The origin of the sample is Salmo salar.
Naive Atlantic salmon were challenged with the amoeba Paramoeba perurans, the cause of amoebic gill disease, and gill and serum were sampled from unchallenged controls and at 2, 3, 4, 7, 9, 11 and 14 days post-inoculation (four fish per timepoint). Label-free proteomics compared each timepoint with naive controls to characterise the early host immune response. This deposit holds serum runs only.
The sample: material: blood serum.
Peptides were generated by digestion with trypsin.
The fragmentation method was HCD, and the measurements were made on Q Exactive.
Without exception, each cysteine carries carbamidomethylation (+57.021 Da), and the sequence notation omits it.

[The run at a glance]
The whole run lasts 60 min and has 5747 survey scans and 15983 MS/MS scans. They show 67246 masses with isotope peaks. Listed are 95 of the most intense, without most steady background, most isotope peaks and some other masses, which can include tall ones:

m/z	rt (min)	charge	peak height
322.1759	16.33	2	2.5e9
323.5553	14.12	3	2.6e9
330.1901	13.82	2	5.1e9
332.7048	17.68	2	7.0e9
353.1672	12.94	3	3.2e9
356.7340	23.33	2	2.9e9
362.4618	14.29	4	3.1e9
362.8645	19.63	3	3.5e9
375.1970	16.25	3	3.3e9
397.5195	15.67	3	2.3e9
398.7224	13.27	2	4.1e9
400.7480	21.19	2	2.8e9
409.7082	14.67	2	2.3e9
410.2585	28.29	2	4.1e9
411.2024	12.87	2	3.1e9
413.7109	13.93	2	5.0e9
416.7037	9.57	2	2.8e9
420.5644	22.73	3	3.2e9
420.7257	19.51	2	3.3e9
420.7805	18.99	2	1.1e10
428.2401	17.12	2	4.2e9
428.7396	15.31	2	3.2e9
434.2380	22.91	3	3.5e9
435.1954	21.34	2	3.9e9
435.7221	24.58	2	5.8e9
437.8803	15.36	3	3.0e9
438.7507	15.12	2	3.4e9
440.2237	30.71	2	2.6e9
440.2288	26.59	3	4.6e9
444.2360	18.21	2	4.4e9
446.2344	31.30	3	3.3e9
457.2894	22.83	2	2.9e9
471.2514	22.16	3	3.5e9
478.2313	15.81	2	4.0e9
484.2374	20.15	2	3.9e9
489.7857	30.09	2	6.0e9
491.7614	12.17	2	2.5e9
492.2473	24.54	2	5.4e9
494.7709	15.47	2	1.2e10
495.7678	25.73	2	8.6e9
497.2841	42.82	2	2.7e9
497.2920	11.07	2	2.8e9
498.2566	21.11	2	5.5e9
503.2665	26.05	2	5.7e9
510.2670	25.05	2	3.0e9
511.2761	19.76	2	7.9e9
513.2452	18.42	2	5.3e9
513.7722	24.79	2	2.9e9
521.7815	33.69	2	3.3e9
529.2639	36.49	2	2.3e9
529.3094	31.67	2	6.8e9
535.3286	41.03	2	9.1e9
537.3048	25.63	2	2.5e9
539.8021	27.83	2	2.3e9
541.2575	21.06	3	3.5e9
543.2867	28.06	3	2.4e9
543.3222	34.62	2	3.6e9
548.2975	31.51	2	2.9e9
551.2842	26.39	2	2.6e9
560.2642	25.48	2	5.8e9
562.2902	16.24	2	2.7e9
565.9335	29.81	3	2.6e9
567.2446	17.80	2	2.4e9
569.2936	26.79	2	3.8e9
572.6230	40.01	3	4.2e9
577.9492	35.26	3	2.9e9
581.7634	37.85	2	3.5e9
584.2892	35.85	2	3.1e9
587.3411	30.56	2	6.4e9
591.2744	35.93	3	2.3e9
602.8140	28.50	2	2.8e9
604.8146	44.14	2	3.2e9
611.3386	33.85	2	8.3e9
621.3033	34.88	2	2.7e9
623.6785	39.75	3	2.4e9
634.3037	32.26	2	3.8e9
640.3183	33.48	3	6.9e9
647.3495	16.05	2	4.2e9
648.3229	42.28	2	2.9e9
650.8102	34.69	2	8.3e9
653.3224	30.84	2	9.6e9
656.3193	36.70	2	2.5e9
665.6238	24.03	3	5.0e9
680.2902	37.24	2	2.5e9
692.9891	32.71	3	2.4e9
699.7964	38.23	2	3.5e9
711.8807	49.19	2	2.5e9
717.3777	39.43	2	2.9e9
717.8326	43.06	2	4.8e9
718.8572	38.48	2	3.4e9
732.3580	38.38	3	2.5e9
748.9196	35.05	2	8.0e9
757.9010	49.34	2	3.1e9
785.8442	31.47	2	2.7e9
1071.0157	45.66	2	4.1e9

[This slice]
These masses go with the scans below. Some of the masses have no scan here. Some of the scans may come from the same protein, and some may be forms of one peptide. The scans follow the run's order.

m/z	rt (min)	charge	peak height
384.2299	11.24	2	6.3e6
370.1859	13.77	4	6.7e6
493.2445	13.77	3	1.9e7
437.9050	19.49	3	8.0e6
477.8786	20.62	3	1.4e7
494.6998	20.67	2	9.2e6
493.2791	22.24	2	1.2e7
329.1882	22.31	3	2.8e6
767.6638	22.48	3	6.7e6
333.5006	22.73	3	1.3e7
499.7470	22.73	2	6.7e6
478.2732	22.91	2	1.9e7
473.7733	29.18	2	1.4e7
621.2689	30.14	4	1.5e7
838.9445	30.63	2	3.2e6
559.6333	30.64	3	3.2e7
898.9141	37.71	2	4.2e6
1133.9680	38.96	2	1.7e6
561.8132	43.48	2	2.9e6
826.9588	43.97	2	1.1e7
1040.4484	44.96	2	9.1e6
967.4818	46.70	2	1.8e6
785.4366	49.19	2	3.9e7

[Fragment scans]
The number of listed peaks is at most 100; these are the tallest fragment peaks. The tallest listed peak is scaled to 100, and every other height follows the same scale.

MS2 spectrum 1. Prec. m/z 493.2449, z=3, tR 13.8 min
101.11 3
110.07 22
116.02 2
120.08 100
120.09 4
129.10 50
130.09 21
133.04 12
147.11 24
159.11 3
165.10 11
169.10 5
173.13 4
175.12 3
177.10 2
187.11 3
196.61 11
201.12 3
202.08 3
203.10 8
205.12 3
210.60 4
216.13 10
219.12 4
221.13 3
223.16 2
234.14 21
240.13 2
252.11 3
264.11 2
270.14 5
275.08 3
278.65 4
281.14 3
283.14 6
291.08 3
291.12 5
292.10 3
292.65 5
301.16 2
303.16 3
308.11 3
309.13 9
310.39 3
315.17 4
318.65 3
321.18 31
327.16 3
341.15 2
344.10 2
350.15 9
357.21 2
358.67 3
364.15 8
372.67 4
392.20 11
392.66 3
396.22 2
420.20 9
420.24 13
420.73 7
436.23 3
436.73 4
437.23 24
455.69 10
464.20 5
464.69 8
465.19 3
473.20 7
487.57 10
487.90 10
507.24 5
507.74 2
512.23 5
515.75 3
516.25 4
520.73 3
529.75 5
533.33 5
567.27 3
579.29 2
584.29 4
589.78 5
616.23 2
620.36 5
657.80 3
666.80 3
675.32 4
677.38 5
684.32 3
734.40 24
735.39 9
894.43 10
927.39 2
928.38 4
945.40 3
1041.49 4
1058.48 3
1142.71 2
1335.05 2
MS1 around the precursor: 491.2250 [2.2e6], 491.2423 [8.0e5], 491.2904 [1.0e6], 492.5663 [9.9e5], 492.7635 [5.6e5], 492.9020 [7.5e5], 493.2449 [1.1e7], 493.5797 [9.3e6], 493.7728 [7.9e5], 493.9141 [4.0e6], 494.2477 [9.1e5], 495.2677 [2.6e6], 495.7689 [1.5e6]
Suggested sequence: KGNHFCGGSLVSSK
Confidence: 0.99
Identified fragments: 120.08 imm. F; 129.10 y1-H2O; 321.18 y3; 147.11 y1; 437.23 b4; 734.40 y8; 110.07 imm. H; 130.09 y1-NH3; 234.14 y2; 420.24 y4; 133.04 imm. C(cam); 487.90 parent-NH3+++ isotope; 894.43 y9; 487.57 parent-NH3+++; 216.13 y2-H2O; 420.20 b4-NH3; 309.13 internal-GNH; 464.69 b9-NH3++; 364.15 b6-NH3++; 473.20 b9++; 283.14 b3-NH3; 589.78 y11++; 533.33 y5; 677.38 y7; 292.65 b5++; 620.36 y6; 464.20 b9-H2O++; 169.10 b2-NH3; 529.75 b10++; 1041.49 y10; 584.29 b5; 372.67 b6++; 675.32 y13++; 210.60 b4-NH3++; 219.12 b4++; 928.38 b9-NH3; 315.17 internal-GGSL; 173.13 internal-SL-CO; 187.11 internal-VS; 945.40 b9; 275.08 internal-CGG; 201.12 internal-SL; 657.80 b13-NH3++; 101.11 a1; 202.08 internal-GGS; 159.11 internal-VS-CO; 567.27 b5-NH3; 308.11 internal-FC; 1058.48 b10; 252.11 internal-NH; 666.80 y13-NH3++; 303.16 y3-H2O; 520.73 b10-H2O++; 392.66 b7-NH3++; 927.39 b9-H2O; 357.21 internal-GSLV

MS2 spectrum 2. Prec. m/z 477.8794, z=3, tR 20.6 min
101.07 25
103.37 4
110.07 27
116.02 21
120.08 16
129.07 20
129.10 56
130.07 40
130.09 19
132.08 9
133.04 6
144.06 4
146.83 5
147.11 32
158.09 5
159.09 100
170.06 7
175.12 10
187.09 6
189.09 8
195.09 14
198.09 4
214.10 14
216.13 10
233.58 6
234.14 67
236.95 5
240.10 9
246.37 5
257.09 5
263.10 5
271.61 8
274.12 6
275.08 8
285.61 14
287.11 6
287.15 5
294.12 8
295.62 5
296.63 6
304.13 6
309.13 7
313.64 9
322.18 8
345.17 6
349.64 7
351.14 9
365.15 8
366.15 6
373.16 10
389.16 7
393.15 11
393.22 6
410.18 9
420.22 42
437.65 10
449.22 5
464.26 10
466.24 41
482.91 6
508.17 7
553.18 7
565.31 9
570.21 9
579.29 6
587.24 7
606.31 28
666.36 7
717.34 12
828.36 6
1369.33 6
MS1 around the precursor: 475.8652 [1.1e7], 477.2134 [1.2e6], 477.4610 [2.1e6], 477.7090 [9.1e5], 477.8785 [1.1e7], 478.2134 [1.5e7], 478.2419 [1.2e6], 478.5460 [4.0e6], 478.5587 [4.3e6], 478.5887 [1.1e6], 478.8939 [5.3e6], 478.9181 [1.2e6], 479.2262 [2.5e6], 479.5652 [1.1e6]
Suggested sequence: NGHTCQQWWSK
Confidence: 0.99
Identified fragments: 159.09 imm. W; 234.14 y2; 129.10 y1-H2O; 420.22 y3; 147.11 y1; 606.31 y4; 110.07 imm. H; 101.07 imm. Q; 130.09 y1-NH3; 285.61 b5++; 195.09 internal-GH; 717.34 y5-NH3; 393.15 b4-NH3; 216.13 y2-H2O; 373.16 internal-WW; 410.18 b4; 570.21 b5; 309.13 b3; 553.18 b5-NH3; 349.64 b6++; 133.04 imm. C(cam); 274.12 internal-WS; 345.17 internal-WW-CO

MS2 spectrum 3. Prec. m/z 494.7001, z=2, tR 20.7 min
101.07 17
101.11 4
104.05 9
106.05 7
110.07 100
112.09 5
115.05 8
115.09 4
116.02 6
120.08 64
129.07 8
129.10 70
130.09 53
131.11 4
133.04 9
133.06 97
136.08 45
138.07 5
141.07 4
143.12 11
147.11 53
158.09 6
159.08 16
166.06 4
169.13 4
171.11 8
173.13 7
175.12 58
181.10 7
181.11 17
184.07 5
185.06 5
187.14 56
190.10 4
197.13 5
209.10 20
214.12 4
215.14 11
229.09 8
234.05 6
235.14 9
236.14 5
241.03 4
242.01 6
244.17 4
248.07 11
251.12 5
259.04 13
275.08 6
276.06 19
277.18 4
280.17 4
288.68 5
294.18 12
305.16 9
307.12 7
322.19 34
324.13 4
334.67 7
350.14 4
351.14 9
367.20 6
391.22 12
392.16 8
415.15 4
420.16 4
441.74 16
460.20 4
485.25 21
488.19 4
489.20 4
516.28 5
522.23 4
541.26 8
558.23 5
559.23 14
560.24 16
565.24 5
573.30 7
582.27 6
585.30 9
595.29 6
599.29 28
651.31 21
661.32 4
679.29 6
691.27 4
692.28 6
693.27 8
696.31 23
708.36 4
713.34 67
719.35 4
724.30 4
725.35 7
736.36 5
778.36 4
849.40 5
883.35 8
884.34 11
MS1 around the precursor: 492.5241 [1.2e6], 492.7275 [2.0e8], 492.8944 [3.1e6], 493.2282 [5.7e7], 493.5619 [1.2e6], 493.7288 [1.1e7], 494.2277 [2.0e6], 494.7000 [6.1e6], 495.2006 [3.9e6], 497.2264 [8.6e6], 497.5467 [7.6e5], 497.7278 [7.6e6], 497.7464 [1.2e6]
Suggested sequence: DCNNYFR
Confidence: 0.99
Identified fragments: 713.34 y5; 120.08 imm. F; 175.12 y1; 136.08 imm. Y; 322.19 y2; 599.29 y4; 696.31 y5-NH3; 485.25 y3; 276.06 b2; 248.07 a2; 305.16 y2-NH3; 133.04 imm. C(cam); 392.16 internal-NNY; 582.27 y4-NH3; 158.09 y1-NH3; 112.09 imm. R-NH3

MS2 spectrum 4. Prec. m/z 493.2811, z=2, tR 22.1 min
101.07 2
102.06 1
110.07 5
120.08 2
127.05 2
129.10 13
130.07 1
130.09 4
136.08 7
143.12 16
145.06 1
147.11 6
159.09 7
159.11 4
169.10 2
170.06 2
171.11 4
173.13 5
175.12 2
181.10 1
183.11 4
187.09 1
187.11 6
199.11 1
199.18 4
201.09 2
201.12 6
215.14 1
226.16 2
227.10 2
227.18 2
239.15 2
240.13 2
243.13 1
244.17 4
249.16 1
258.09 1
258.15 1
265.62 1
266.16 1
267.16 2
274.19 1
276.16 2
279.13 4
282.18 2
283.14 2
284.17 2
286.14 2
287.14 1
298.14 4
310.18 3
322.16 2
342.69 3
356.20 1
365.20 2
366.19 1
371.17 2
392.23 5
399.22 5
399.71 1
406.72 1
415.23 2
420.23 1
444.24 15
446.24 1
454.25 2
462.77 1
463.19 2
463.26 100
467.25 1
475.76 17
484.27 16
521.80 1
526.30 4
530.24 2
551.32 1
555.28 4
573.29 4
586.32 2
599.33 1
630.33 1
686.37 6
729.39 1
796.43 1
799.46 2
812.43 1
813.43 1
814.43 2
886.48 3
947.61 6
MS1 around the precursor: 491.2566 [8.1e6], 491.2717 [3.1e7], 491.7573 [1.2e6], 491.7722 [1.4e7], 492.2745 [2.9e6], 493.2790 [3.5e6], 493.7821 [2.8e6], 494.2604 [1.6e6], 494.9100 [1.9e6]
Suggested sequence: VSIIEPAEK
Confidence: 0.99
Identified fragments: 484.27 parent-H2O++; 444.24 y4; 129.10 y1-H2O; 147.11 y1; 187.11 b2; 686.37 y6; 298.14 internal-EPA; 159.11 a2; 555.28 y5-H2O; 130.09 y1-NH3; 573.29 y5; 886.48 y8; 282.18 b3-H2O; 799.46 y7; 169.10 b2-H2O; 276.16 y2; 102.06 imm. E; 258.15 y2-H2O; 287.14 y5++

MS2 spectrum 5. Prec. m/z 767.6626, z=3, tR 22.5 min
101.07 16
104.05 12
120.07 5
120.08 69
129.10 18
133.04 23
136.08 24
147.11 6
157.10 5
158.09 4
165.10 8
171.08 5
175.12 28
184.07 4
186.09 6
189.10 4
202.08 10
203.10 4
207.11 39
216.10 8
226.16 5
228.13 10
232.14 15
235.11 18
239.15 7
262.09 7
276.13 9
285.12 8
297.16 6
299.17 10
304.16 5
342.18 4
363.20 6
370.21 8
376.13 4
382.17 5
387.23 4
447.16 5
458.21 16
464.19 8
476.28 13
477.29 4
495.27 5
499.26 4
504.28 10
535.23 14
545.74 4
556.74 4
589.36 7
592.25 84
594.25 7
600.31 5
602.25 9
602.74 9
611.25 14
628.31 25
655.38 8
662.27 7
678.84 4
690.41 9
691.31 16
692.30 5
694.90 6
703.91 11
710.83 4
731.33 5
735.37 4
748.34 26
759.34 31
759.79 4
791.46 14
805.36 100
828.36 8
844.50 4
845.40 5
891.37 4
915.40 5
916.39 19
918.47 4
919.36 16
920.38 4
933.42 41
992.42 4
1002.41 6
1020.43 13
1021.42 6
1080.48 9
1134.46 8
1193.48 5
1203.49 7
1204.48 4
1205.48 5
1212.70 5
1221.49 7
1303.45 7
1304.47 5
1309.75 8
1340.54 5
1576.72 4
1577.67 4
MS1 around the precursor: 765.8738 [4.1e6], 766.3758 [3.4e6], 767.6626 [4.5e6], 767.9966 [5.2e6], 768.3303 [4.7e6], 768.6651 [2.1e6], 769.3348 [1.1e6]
Suggested sequence: VRENEMCTNSFQGGVGACER
Confidence: 0.99
Identified fragments: 805.36 y8; 592.25 y5; 120.08 b2-NH3++; 933.42 y9; 207.11 internal-SF-CO; 759.34 b6; 175.12 y1; 748.34 y7; 628.31 b5; 133.04 imm. C(cam); 916.39 y9-NH3; 235.11 internal-SF; 129.10 internal-GV-CO; 458.21 y9-H2O++; 919.36 b7; 691.31 y6; 101.07 imm. Q; 611.25 b10++; 535.23 y4; 1020.43 b8; 104.05 imm. M; 228.13 internal-VGA; 202.08 internal-NS; 602.74 b10-NH3++; 602.25 b10-H2O++; 1080.48 y10; 276.13 internal-FQ; 216.10 internal-TN; 1134.46 b9; 464.19 y3; 1221.49 b10; 239.15 b2-NH3; 1203.49 b10-H2O; 262.09 internal-CT; 186.09 internal-QG; 1002.41 b8-H2O; 915.40 y9-H2O; 447.16 y3-NH3; 600.31 a5; 731.33 y7-NH3; 1205.48 b10-NH3 isotope; 304.16 y2; 157.10 internal-GV; 499.26 b4; 992.42 a8; 158.09 y1-NH3; 376.13 internal-CTN; 1204.48 b10-NH3; 342.18 internal-QGGV; 184.07 internal-NS-H2O

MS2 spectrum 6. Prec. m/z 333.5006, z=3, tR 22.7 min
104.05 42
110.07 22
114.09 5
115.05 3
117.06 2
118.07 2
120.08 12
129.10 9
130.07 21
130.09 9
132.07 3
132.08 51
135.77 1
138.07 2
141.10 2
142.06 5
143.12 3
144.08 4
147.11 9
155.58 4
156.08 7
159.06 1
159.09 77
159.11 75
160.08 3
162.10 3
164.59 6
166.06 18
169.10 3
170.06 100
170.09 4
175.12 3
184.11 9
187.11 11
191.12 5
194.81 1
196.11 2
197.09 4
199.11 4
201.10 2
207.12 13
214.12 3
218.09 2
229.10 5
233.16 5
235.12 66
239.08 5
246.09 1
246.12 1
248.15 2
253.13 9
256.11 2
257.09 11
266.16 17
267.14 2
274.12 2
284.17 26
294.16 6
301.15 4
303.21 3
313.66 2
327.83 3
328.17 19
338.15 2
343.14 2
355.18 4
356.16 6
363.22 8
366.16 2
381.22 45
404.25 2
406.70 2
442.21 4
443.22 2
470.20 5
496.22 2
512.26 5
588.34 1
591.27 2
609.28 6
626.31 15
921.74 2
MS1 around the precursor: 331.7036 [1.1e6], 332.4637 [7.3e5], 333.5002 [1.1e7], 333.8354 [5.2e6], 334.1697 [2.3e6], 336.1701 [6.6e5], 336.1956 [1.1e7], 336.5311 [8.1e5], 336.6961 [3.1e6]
Suggested sequence: WSVNMPHK
Confidence: 0.99
Identified fragments: 159.09 imm. W; 381.22 y3; 104.05 imm. M; 284.17 y2; 110.07 imm. H; 266.16 y2-H2O; 626.31 y5; 130.09 y1-NH3; 147.11 y1; 129.10 y1-H2O; 609.28 y5-NH3; 191.12 y3++; 512.26 y4; 470.20 b4-NH3; 301.15 internal-SVN; 355.18 b3-H2O; 327.83 parent-NH3+++; 313.66 y5++; 256.11 b2-H2O; 274.12 b2; 343.14 internal-NMP; 267.14 y2-NH3; 366.16 internal-MPH; 406.70 y7++; 246.12 a2

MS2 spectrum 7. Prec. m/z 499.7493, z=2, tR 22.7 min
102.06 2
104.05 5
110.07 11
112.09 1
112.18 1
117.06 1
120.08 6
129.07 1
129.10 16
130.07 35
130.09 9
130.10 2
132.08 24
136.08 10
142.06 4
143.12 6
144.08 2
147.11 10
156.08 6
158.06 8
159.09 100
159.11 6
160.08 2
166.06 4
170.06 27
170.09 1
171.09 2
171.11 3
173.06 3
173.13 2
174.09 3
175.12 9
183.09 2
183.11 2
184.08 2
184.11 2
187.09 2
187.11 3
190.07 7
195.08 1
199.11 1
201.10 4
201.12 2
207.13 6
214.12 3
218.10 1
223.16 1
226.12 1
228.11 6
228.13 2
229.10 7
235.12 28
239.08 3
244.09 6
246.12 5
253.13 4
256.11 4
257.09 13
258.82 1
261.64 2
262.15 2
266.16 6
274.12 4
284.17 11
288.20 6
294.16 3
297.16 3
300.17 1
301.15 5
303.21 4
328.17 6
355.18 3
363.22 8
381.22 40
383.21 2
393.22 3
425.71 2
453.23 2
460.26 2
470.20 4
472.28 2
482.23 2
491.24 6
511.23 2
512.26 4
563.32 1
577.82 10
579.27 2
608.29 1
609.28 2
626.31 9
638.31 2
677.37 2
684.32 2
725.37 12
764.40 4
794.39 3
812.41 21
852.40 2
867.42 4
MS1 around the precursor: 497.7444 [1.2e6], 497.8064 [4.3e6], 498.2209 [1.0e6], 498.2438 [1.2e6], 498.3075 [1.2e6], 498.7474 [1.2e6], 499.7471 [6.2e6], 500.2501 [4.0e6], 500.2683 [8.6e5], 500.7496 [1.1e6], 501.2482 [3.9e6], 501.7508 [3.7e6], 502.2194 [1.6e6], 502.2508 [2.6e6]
The same neutral mass as scan 6, at another charge and at about the same time. The peaks in common include scan 6's b2, y1, y2, y3, y4 and y5.
Suggested sequence: WSVNMPHK
Confidence: 0.99
Identified fragments: 159.09 imm. W; 381.22 y3; 235.12 internal-PH; 812.41 y7; 129.10 y1-H2O; 725.37 y6; 110.07 imm. H; 284.17 y2; 147.11 y1; 626.31 y5; 130.09 y1-NH3; 363.22 y3-H2O; 159.11 internal-SV-CO; 207.13 internal-PH-CO; 266.16 y2-H2O; 491.24 parent-NH3++; 104.05 imm. M; 246.12 a2; 301.15 internal-SVN; 274.12 b2; 256.11 b2-H2O; 512.26 y4; 470.20 b4-NH3; 794.39 y7-H2O; 214.12 internal-VN; 355.18 b3-H2O; 187.11 internal-SV; 609.28 y5-NH3

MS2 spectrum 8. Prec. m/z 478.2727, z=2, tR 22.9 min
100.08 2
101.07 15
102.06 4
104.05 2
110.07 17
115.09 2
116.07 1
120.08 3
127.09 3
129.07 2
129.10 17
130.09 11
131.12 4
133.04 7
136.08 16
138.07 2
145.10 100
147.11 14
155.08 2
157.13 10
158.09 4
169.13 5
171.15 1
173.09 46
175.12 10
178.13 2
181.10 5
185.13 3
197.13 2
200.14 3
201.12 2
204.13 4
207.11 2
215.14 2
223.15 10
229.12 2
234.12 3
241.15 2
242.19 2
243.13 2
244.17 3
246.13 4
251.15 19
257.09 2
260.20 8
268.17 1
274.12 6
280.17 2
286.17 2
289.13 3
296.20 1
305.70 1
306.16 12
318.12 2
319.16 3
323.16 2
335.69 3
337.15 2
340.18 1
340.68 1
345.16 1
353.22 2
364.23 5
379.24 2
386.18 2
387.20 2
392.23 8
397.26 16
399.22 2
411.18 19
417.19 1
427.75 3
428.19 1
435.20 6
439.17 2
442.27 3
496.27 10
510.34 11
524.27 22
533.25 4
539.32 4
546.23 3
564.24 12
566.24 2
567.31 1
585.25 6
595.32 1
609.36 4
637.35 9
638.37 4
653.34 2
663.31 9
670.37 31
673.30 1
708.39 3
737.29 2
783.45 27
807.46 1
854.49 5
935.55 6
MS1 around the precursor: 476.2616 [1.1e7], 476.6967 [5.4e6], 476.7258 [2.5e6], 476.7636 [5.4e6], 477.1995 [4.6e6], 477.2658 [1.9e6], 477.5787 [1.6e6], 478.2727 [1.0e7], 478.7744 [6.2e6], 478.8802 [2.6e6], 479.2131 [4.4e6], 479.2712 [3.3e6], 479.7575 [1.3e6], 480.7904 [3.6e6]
Suggested sequence: TALCLHIK
Confidence: 0.99
Identified fragments: 145.10 a2; 173.09 b2; 670.37 y5; 783.45 y6; 524.27 internal-LCLH; 411.18 internal-CLH; 251.15 internal-LH; 110.07 imm. H; 129.10 y1-H2O; 397.26 y3; 147.11 y1; 130.09 y1-NH3; 510.34 y4; 223.15 internal-LH-CO; 157.13 internal-AL-CO; 392.23 y6++; 260.20 y2; 133.04 imm. C(cam); 274.12 internal-LC; 854.49 y7; 364.23 internal-LHI; 246.13 internal-LC-CO; 185.13 internal-AL; 427.75 y7++; 335.69 y5++; 387.20 internal-LCL; 286.17 b3; 242.19 y2-H2O; 155.08 b2-H2O; 653.34 y5-NH3; 268.17 b3-H2O; 428.19 b4-H2O; 345.16 internal-ALC

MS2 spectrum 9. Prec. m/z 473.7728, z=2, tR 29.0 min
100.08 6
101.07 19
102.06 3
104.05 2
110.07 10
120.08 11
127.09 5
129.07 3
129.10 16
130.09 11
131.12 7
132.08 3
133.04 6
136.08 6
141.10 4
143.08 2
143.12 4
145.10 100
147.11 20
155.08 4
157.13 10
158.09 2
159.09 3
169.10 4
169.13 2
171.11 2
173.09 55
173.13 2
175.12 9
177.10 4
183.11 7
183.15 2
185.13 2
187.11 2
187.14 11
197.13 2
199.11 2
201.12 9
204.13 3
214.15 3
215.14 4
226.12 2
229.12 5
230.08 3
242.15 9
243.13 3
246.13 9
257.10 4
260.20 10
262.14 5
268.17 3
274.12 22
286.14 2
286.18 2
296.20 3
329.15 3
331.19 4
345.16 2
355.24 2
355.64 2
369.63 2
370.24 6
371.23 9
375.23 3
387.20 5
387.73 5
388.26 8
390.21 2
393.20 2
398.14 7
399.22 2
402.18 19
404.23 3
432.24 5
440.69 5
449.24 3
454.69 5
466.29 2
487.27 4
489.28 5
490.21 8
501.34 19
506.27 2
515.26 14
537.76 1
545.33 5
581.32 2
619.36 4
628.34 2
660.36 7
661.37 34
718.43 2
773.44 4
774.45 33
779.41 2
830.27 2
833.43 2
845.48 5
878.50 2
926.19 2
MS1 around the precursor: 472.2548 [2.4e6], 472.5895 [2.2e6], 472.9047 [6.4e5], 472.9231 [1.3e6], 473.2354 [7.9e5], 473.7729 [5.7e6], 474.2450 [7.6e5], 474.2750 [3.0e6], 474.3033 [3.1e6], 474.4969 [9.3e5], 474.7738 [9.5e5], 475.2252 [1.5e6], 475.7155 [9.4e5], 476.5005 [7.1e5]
Suggested sequence: TALCLQIK
Confidence: 0.99
Identified fragments: 145.10 a2; 173.09 b2; 661.37 y5; 774.45 y6; 274.12 internal-LC; 147.11 y1; 101.07 imm. Q; 402.18 internal-CLQ; 501.34 y4; 129.10 y1-H2O; 515.26 internal-LCLQ; 130.09 y1-NH3; 157.13 internal-AL-CO; 260.20 y2; 371.23 y3-NH3; 246.13 internal-LC-CO; 242.15 internal-LQ; 388.26 y3; 133.04 imm. C(cam); 370.24 y3-H2O; 387.73 y6++; 387.20 internal-LCL; 155.08 b2-H2O; 331.19 y5++; 268.17 b3-H2O; 214.15 internal-LQ-CO; 355.24 internal-LQI; 185.13 internal-AL; 345.16 internal-ALC; 286.18 b3

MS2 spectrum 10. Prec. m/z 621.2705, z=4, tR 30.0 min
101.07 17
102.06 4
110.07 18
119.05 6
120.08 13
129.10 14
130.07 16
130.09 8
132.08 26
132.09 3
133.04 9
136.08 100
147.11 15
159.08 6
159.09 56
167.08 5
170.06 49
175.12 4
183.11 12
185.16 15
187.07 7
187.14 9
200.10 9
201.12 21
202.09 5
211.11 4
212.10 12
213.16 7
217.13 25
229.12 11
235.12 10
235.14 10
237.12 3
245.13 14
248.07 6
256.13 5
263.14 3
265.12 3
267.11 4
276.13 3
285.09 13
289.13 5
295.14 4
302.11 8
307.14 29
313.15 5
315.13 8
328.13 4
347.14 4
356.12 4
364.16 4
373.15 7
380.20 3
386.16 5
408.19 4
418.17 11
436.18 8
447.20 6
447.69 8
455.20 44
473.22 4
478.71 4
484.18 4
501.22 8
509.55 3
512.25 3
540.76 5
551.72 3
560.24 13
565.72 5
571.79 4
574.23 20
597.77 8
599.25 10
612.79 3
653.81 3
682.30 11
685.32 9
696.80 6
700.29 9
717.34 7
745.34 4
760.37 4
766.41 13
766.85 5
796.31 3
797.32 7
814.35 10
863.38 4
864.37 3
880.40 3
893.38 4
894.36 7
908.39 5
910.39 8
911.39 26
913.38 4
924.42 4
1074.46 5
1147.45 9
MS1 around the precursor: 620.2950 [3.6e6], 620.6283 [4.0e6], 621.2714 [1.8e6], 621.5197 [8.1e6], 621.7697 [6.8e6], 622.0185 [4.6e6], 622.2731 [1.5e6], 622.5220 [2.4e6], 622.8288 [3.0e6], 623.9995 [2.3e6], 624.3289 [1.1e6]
Suggested sequence: WDAQYPHEHPFYPNTYECK
Confidence: 0.99
Identified fragments: 136.08 imm. Y; 159.09 imm. W; 307.14 y2; 911.39 y7; 217.13 internal-PF-CO; 574.23 b9-NH3++; 110.07 imm. H; 101.07 imm. Q; 147.11 y1; 129.10 y1-H2O; 245.13 internal-PF; 120.08 imm. F; 212.10 internal-PN; 418.17 y3-H2O; 235.12 internal-PH; 599.25 y4; 814.35 y6; 1147.45 b9-NH3; 700.29 y5; 200.10 internal-AQ; 133.04 imm. C(cam); 447.69 y7-NH3++; 302.11 b2; 130.09 y1-NH3; 501.22 internal-PHEH; 315.13 internal-DAQ; 436.18 y3; 373.15 b3; 187.07 internal-DA; 797.32 y6-NH3; 894.36 y7-NH3; 447.20 y7-H2O++; 159.08 internal-DA-CO; 1074.46 y8; 289.13 y2-H2O; 313.15 internal-PNT; 484.18 b4-NH3; 295.14 internal-PNT-H2O; 267.11 internal-HE; 893.38 y7-H2O; 102.06 imm. E; 408.19 internal-PFY; 237.12 internal-TY-CO; 265.12 internal-TY

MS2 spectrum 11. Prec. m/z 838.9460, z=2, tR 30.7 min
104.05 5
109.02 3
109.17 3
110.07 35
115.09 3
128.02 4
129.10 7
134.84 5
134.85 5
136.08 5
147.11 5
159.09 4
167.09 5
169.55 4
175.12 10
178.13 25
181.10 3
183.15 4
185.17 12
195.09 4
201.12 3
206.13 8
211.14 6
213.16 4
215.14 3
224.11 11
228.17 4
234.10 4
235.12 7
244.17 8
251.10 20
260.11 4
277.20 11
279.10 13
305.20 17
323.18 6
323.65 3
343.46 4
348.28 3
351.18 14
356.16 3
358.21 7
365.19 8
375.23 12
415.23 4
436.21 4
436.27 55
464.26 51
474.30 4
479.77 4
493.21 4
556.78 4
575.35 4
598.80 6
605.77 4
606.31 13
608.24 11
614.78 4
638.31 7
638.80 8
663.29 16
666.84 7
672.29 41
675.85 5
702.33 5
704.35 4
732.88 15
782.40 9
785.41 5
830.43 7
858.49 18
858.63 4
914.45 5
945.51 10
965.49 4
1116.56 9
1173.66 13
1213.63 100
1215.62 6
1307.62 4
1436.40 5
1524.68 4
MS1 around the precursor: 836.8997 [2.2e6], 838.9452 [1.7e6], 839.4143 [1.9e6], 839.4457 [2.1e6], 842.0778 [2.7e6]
Suggested sequence: IVGGHPGNSPWTVSLR
Confidence: 0.99
Identified fragments: 1213.63 y11; 436.27 a5; 464.26 b5; 110.07 imm. H; 858.49 y7; 732.88 y14++; 351.18 internal-VGGH; 375.23 y3; 185.17 a2; 945.51 y8; 175.12 y1; 1116.56 y10; 782.40 y15++; 666.84 y12-H2O++; 235.12 internal-HP; 358.21 y3-NH3; 830.43 parent-NH3++; 598.80 y11-NH3++; 167.09 internal-GH-CO; 675.85 y12++; 213.16 b2; 575.35 y5; 474.30 y4; 195.09 internal-GH; 704.35 y13++; 159.09 imm. W; 356.16 internal-PGNS; 201.12 internal-TV

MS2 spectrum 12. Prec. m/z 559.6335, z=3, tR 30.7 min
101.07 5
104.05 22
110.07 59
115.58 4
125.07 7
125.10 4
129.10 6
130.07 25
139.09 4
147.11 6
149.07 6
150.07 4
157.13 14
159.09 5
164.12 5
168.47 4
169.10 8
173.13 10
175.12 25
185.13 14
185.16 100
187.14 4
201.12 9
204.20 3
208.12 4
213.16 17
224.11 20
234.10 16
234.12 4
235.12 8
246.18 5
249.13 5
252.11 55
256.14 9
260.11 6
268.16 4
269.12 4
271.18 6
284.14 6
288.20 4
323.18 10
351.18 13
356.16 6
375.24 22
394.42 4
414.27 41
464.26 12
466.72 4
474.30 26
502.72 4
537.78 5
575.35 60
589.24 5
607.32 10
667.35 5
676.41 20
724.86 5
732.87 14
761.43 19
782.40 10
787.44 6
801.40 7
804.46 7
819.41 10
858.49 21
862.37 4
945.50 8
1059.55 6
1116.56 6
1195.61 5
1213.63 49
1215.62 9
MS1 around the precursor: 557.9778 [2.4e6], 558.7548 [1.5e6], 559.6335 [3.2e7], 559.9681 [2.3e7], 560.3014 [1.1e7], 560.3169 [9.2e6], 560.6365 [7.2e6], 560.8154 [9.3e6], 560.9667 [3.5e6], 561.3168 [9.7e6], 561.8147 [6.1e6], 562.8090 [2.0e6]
Same neutral mass as scan 11, at another charge and at about the same time. The peaks in common include that scan's y1, y3, y4, y5, y7, y11, y14++ and y15++.
Suggested sequence: IVGGHPGNSPWTVSLR
Confidence: 0.99
Identified fragments: 185.16 a2; 575.35 y5; 110.07 imm. H; 252.11 internal-GGH; 1213.63 y11; 474.30 y4; 175.12 y1; 375.24 y3; 858.49 y7; 761.43 y6; 213.16 b2; 732.87 y14++; 351.18 internal-VGGH; 464.26 b5; 782.40 y15++; 607.32 y11++; 819.41 b9; 173.13 internal-TV-CO; 256.14 internal-PW-CO; 201.12 internal-TV; 235.12 internal-HP; 801.40 b9-H2O; 356.16 internal-PGNS; 271.18 y2-NH3; 1059.55 y9; 284.14 internal-PW; 159.09 imm. W; 1195.61 y11-H2O; 288.20 y2; 269.12 internal-PGN

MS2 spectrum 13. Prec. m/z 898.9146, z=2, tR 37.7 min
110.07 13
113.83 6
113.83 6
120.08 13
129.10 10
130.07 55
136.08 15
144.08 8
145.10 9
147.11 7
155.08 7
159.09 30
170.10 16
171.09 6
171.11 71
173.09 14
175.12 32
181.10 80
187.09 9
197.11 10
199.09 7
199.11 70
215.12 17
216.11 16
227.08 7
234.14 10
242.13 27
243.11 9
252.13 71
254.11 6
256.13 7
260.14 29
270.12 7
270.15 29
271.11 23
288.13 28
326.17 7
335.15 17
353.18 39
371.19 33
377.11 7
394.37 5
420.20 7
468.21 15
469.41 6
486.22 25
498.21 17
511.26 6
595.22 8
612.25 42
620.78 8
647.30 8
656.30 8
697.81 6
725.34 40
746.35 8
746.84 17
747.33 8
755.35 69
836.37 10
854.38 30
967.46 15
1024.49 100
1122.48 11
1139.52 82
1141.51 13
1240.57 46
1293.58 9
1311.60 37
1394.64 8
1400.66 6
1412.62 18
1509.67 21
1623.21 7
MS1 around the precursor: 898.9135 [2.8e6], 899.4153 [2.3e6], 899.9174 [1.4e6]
Suggested sequence: WTPTATN(+0.98)GLELNYCR
Confidence: 0.99
Identified fragments: 1024.49 y8; 1139.52 y9; 181.10 internal-TP-H2O; 252.13 internal-PTA-H2O; 171.11 internal-GL; 199.11 internal-TP; 755.35 y13++; 1240.57 y10; 612.25 y4; 725.34 y5; 1311.60 y11; 371.19 internal-TPTA; 175.12 y1; 159.09 imm. W; 854.38 y6; 260.14 a2; 270.15 internal-PTA; 288.13 b2; 486.22 internal-PTATN(+0.98); 746.84 y13-NH3++; 498.21 y3; 335.15 y2; 967.46 y7; 136.08 imm. Y; 173.09 internal-TA; 1122.48 y9-NH3; 836.37 y6-H2O; 1293.58 y11-H2O; 145.10 internal-TA-CO; 746.35 y13-H2O++; 656.30 y11++; 1394.64 y12-H2O; 620.78 y10++; 647.30 y11-H2O++; 155.08 internal-TA-H2O; 270.12 b2-H2O; 697.81 y12-H2O++

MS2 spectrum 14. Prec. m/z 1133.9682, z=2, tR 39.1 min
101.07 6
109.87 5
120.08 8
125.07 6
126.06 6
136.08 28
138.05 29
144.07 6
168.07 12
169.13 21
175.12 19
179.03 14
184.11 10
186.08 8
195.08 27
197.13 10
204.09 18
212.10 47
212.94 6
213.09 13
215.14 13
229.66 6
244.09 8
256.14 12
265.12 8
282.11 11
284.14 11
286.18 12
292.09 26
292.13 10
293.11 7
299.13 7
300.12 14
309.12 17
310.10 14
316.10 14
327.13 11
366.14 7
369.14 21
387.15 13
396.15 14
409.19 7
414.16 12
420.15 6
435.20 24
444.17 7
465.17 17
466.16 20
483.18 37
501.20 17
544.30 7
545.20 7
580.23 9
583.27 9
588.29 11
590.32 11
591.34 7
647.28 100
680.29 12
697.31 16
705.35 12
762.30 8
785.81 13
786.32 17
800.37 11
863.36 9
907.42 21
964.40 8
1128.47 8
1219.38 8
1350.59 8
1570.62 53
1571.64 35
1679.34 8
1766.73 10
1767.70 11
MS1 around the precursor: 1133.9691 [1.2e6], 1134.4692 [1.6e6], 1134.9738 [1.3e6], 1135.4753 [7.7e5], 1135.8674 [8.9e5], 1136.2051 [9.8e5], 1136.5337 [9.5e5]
Suggested sequence: NPDSSPVPWCYTTDPDMER
Confidence: 0.99
Identified fragments: 647.28 y5; 1570.62 y12; 212.10 b2; 483.18 b5-H2O; 136.08 imm. Y; 195.08 b2-NH3; 435.20 y3; 169.13 internal-PV-CO; 175.12 y1; 309.12 b3-H2O; 786.32 y12++ isotope; 501.20 b5; 697.31 b7; 310.10 b3-NH3; 300.12 internal-PDS; 396.15 b4-H2O; 387.15 internal-PDSS; 213.09 internal-PD; 785.81 y12++; 414.16 b4; 680.29 b7-NH3; 256.14 internal-PW-CO; 284.14 internal-PW; 282.11 internal-PDS-H2O; 327.13 b3; 184.11 a2; 1766.73 y14; 197.13 internal-PV; 580.23 b6-H2O; 583.27 internal-PDSSPV; 863.36 y7; 265.12 internal-YT; 762.30 y6; 964.40 y8; 299.13 a3; 444.17 internal-PWC

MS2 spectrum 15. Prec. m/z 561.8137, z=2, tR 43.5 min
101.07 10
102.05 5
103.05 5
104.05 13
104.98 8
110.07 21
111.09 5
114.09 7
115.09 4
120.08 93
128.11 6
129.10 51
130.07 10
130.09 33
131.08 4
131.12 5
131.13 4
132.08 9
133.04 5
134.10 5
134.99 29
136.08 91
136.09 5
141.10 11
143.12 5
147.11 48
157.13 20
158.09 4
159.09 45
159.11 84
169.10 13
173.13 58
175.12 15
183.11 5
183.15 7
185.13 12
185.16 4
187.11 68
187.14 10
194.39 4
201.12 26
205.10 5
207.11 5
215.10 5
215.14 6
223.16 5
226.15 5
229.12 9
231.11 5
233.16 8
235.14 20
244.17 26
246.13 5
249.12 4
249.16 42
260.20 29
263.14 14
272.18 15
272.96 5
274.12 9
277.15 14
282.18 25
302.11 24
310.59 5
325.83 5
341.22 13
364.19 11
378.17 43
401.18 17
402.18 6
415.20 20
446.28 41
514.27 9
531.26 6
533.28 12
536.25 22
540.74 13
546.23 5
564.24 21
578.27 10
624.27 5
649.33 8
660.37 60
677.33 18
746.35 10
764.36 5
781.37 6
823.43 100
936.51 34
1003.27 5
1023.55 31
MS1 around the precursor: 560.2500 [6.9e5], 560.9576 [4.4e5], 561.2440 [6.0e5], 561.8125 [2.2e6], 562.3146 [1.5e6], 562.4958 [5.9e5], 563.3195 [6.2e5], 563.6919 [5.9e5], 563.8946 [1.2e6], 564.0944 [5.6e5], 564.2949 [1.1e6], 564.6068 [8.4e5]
Suggested sequence: VSIYVDWIK
Confidence: 0.99
Identified fragments: 823.43 y6; 136.08 imm. Y; 159.11 a2; 187.11 b2; 660.37 y5; 173.13 internal-SI-CO; 129.10 y1-H2O; 147.11 y1; 159.09 imm. W; 378.17 internal-YVD; 249.16 internal-IY-CO; 446.28 y3; 936.51 y7; 130.09 y1-NH3; 1023.55 y8; 260.20 y2; 201.12 internal-SI; 282.18 b3-H2O; 302.11 internal-DW; 564.24 internal-YVDW; 235.14 internal-YV-CO; 415.20 internal-DWI; 401.18 internal-VDW; 263.14 internal-YV; 277.15 internal-IY; 169.10 b2-H2O; 364.19 internal-SIY; 514.27 internal-VDWI; 274.12 internal-DW-CO; 183.11 internal-SI-H2O; 215.10 internal-VD

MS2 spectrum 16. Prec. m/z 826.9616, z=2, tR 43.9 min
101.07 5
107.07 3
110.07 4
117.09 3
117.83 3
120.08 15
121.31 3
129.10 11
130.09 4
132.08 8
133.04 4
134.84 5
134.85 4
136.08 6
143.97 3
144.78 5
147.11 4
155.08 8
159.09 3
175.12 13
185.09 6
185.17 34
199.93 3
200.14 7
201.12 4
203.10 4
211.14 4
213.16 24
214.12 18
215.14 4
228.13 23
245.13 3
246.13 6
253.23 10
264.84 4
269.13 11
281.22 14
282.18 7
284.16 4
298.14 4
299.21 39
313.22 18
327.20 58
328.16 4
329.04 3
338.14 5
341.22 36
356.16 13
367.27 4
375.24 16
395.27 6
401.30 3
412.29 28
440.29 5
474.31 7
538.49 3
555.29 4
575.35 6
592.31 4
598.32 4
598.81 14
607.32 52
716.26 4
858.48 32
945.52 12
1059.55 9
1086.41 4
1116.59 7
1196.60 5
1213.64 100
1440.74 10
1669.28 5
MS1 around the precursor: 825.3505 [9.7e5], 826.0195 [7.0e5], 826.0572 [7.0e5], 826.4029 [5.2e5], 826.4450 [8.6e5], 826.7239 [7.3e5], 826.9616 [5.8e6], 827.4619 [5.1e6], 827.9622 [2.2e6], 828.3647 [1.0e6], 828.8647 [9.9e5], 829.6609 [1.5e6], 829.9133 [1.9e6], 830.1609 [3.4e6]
Suggested sequence: IVGGLPGNSPWTVSLR
Confidence: 0.99
Identified fragments: 1213.64 y11; 327.20 b4; 607.32 y11++; 299.21 a4; 185.17 a2; 858.48 y7; 412.29 a5; 213.16 b2; 228.13 internal-GGL; 214.12 internal-VGG; 375.24 y3; 598.81 y11-NH3++; 356.16 internal-PGNS; 175.12 y1; 945.52 y8; 269.13 internal-PGN; 1440.74 y14; 1059.55 y9; 155.08 internal-PG; 1116.59 y10; 474.31 y4; 185.09 internal-SP; 575.35 y5; 1196.60 y11-NH3; 440.29 b5; 211.14 internal-LP; 201.12 internal-TV; 598.32 y11-H2O++; 159.09 imm. W

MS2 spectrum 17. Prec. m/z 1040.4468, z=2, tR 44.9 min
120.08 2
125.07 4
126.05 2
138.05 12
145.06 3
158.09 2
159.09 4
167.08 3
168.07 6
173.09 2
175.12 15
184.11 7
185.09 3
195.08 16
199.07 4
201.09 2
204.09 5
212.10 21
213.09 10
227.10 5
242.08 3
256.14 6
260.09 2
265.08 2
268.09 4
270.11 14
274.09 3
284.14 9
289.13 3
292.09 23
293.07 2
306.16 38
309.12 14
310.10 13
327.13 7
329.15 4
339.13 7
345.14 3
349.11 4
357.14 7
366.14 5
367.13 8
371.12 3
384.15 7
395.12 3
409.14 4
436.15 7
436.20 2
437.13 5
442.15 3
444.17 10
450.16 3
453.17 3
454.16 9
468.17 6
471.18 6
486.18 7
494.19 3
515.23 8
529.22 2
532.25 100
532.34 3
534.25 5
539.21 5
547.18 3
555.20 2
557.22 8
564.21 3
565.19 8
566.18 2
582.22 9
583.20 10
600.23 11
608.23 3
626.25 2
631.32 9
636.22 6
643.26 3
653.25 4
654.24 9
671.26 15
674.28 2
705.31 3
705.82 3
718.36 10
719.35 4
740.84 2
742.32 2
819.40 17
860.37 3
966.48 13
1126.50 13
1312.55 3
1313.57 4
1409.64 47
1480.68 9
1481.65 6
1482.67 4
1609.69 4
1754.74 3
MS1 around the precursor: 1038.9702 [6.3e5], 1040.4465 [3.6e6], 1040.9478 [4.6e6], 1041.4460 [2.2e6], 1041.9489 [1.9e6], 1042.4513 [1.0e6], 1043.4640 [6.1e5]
Suggested sequence: NPDGSEAPWCFTSVPEMR
Confidence: 0.99
Identified fragments: 532.25 y4; 1409.64 y11; 306.16 y2; 212.10 b2; 819.40 y7; 195.08 b2-NH3; 671.26 b7; 175.12 y1; 270.11 internal-PDG; 309.12 b3-H2O; 966.48 y8; 1126.50 y9; 310.10 b3-NH3; 600.23 b6; 213.09 internal-PD; 583.20 b6-NH3; 718.36 y6; 444.17 internal-PWC; 631.32 y5; 654.24 b7-NH3; 454.16 b5-NH3; 582.22 b6-H2O; 1480.68 y12; 284.14 internal-PW; 367.13 b4-NH3; 515.23 y4-NH3; 557.22 internal-PDGSEA; 184.11 a2; 384.15 b4; 486.18 internal-PDGSE; 357.14 internal-PDGS; 327.13 b3; 471.18 b5; 256.14 internal-PW-CO; 366.14 b4-H2O; 227.10 internal-PE; 653.25 b7-H2O; 159.09 imm. W; 185.09 internal-PD-CO; 494.19 internal-WCF; 453.17 b5-H2O; 705.82 y11++ isotope; 705.31 y11++; 345.14 internal-GSEA; 289.13 y2-NH3; 242.08 internal-DGS-H2O; 145.06 internal-GS; 120.08 imm. F; 173.09 internal-EA-CO; 158.09 y1-NH3; 740.84 y12++; 260.09 internal-DGS; 201.09 internal-EA

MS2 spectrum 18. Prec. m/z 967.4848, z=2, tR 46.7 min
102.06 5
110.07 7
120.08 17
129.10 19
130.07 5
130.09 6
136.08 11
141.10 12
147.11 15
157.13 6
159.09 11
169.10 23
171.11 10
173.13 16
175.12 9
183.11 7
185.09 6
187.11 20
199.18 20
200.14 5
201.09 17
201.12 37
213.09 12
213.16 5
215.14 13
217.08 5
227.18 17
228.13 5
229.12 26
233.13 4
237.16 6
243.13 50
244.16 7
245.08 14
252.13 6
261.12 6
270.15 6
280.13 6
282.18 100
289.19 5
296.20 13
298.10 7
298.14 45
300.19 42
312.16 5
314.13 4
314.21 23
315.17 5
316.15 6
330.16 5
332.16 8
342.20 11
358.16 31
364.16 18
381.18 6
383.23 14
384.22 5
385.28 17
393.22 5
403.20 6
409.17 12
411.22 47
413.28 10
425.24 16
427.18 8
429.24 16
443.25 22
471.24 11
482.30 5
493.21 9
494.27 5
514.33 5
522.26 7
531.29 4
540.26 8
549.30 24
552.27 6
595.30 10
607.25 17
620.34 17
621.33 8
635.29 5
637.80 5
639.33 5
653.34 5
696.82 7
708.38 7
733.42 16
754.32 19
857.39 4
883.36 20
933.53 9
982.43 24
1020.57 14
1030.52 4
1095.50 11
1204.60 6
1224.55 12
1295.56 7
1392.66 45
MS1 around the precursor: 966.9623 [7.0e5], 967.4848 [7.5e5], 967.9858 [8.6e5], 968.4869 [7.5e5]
Suggested sequence: VSIIEPAEIVEFNECGK
Confidence: 0.99
Identified fragments: 282.18 b3-H2O; 411.22 internal-IEPA; 298.14 internal-EPA; 1392.66 y12; 300.19 b3; 982.43 y8; 314.21 internal-SII; 169.10 b2-H2O; 443.25 internal-SIIE; 883.36 y7; 187.11 b2; 754.32 y6; 129.10 y1-H2O; 364.16 y3; 385.28 a4; 120.08 imm. F; 607.25 y5; 147.11 y1; 296.20 internal-SII-H2O; 1224.55 y10; 342.20 internal-EIV; 1095.50 y9; 471.24 internal-EIVE; 413.28 b4; 493.21 y4; 427.18 internal-EPAE; 696.82 y12++; 130.09 y1-NH3; 280.13 internal-EPA-H2O; 102.06 imm. E; 639.33 internal-PAEIVE

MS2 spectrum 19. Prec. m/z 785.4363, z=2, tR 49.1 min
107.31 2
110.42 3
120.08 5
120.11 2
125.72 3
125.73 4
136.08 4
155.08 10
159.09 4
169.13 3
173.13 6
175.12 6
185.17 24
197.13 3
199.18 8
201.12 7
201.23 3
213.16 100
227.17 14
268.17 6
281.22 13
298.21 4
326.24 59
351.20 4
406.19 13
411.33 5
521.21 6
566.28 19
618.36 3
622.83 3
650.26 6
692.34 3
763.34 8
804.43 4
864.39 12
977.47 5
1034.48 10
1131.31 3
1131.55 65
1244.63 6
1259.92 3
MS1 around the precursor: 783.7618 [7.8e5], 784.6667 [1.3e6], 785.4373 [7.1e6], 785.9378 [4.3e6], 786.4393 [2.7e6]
Suggested sequence: VLILPGLTLEDCAR
Confidence: 0.99
Identified fragments: 213.16 b2; 1131.55 y10; 326.24 b3; 185.17 a2; 566.28 y10++; 227.17 internal-LI; 406.19 y3; 864.39 y7; 155.08 internal-PG; 763.34 y6; 199.18 internal-LI-CO; 175.12 y1; 1244.63 y11; 650.26 y5; 268.17 internal-LPG; 521.21 y4; 977.47 y8; 622.83 y11++

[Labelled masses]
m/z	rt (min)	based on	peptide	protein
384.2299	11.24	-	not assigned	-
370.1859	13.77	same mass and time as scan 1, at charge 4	KGNHFCGGSLVSSK	Hepatocyte growth factor-like protein isoform X1 (A0A1S3LE48)
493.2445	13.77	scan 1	KGNHFCGGSLVSSK	Hepatocyte growth factor-like protein isoform X1 (A0A1S3LE48)
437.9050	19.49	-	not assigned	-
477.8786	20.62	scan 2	NGHTCQQWWSK	a variant or close relative of Hepatocyte growth factor-like protein isoform X1 (A0A1S3LE48)
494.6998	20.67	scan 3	DCNNYFR	Hepatocyte growth factor-like protein isoform X1 (A0A1S3LE48)
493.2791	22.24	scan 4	VSIIEPAEK	a variant or close relative of Hepatocyte growth factor-like protein isoform X1 (A0A1S3LE48)
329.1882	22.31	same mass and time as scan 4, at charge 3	VSIIEPAEK	a variant or close relative of Hepatocyte growth factor-like protein isoform X1 (A0A1S3LE48)
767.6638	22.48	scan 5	VRENEMCTNSFQGGVGACER	Hepatocyte growth factor-like protein isoform X1 (A0A1S3LE48)
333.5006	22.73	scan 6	WSVNMPHK	Hepatocyte growth factor-like protein isoform X1 (A0A1S3LE48)
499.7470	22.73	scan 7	WSVNMPHK	Hepatocyte growth factor-like protein isoform X1 (A0A1S3LE48)
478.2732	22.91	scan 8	TALCLHIK	a variant or close relative of Hepatocyte growth factor-like protein isoform X1 (A0A1S3LE48)
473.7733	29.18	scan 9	TALCLQIK	Hepatocyte growth factor-like protein isoform X1 (A0A1S3LE48)
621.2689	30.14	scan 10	WDAQYPHEHPFYPNTYECK	Hepatocyte growth factor-like protein isoform X1 (A0A1S3LE48)
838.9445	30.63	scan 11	IVGGHPGNSPWTVSLR	a variant or close relative of Hepatocyte growth factor-like protein isoform X1 (A0A1S3LE48)
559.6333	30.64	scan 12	IVGGHPGNSPWTVSLR	a variant or close relative of Hepatocyte growth factor-like protein isoform X1 (A0A1S3LE48)
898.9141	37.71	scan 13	WTPTATN(+0.98)GLELNYCR	Hepatocyte growth factor-like protein isoform X1 (A0A1S3LE48)
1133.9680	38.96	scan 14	NPDSSPVPWCYTTDPDMER	a variant or close relative of Hepatocyte growth factor-like protein isoform X1 (A0A1S3LE48)
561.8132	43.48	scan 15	VSIYVDWIK	a variant or close relative of Hepatocyte growth factor-like protein isoform X1 (A0A1S3LE48)
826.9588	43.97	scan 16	IVGGLPGNSPWTVSLR	Hepatocyte growth factor-like protein isoform X1 (A0A1S3LE48)
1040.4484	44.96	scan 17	NPDGSEAPWCFTSVPEMR	Hepatocyte growth factor-like protein isoform X1 (A0A1S3LE48)
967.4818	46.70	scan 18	VSIIEPAEIVEFNECGK	Hepatocyte growth factor-like protein isoform X1 (A0A1S3LE48)
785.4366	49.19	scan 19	VLILPGLTLEDCAR	Hepatocyte growth factor-like protein isoform X1 (A0A1S3LE48)

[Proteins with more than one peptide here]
- Scans 1, 2, 3, 4, 5, 6, 7, 8, 9, 10, 11, 12, 13, 14, 15, 16, 17, 18 and 19: 17 peptides of Hepatocyte growth factor-like protein isoform X1 (LOC106566001, A0A1S3LE48) or of its close relatives.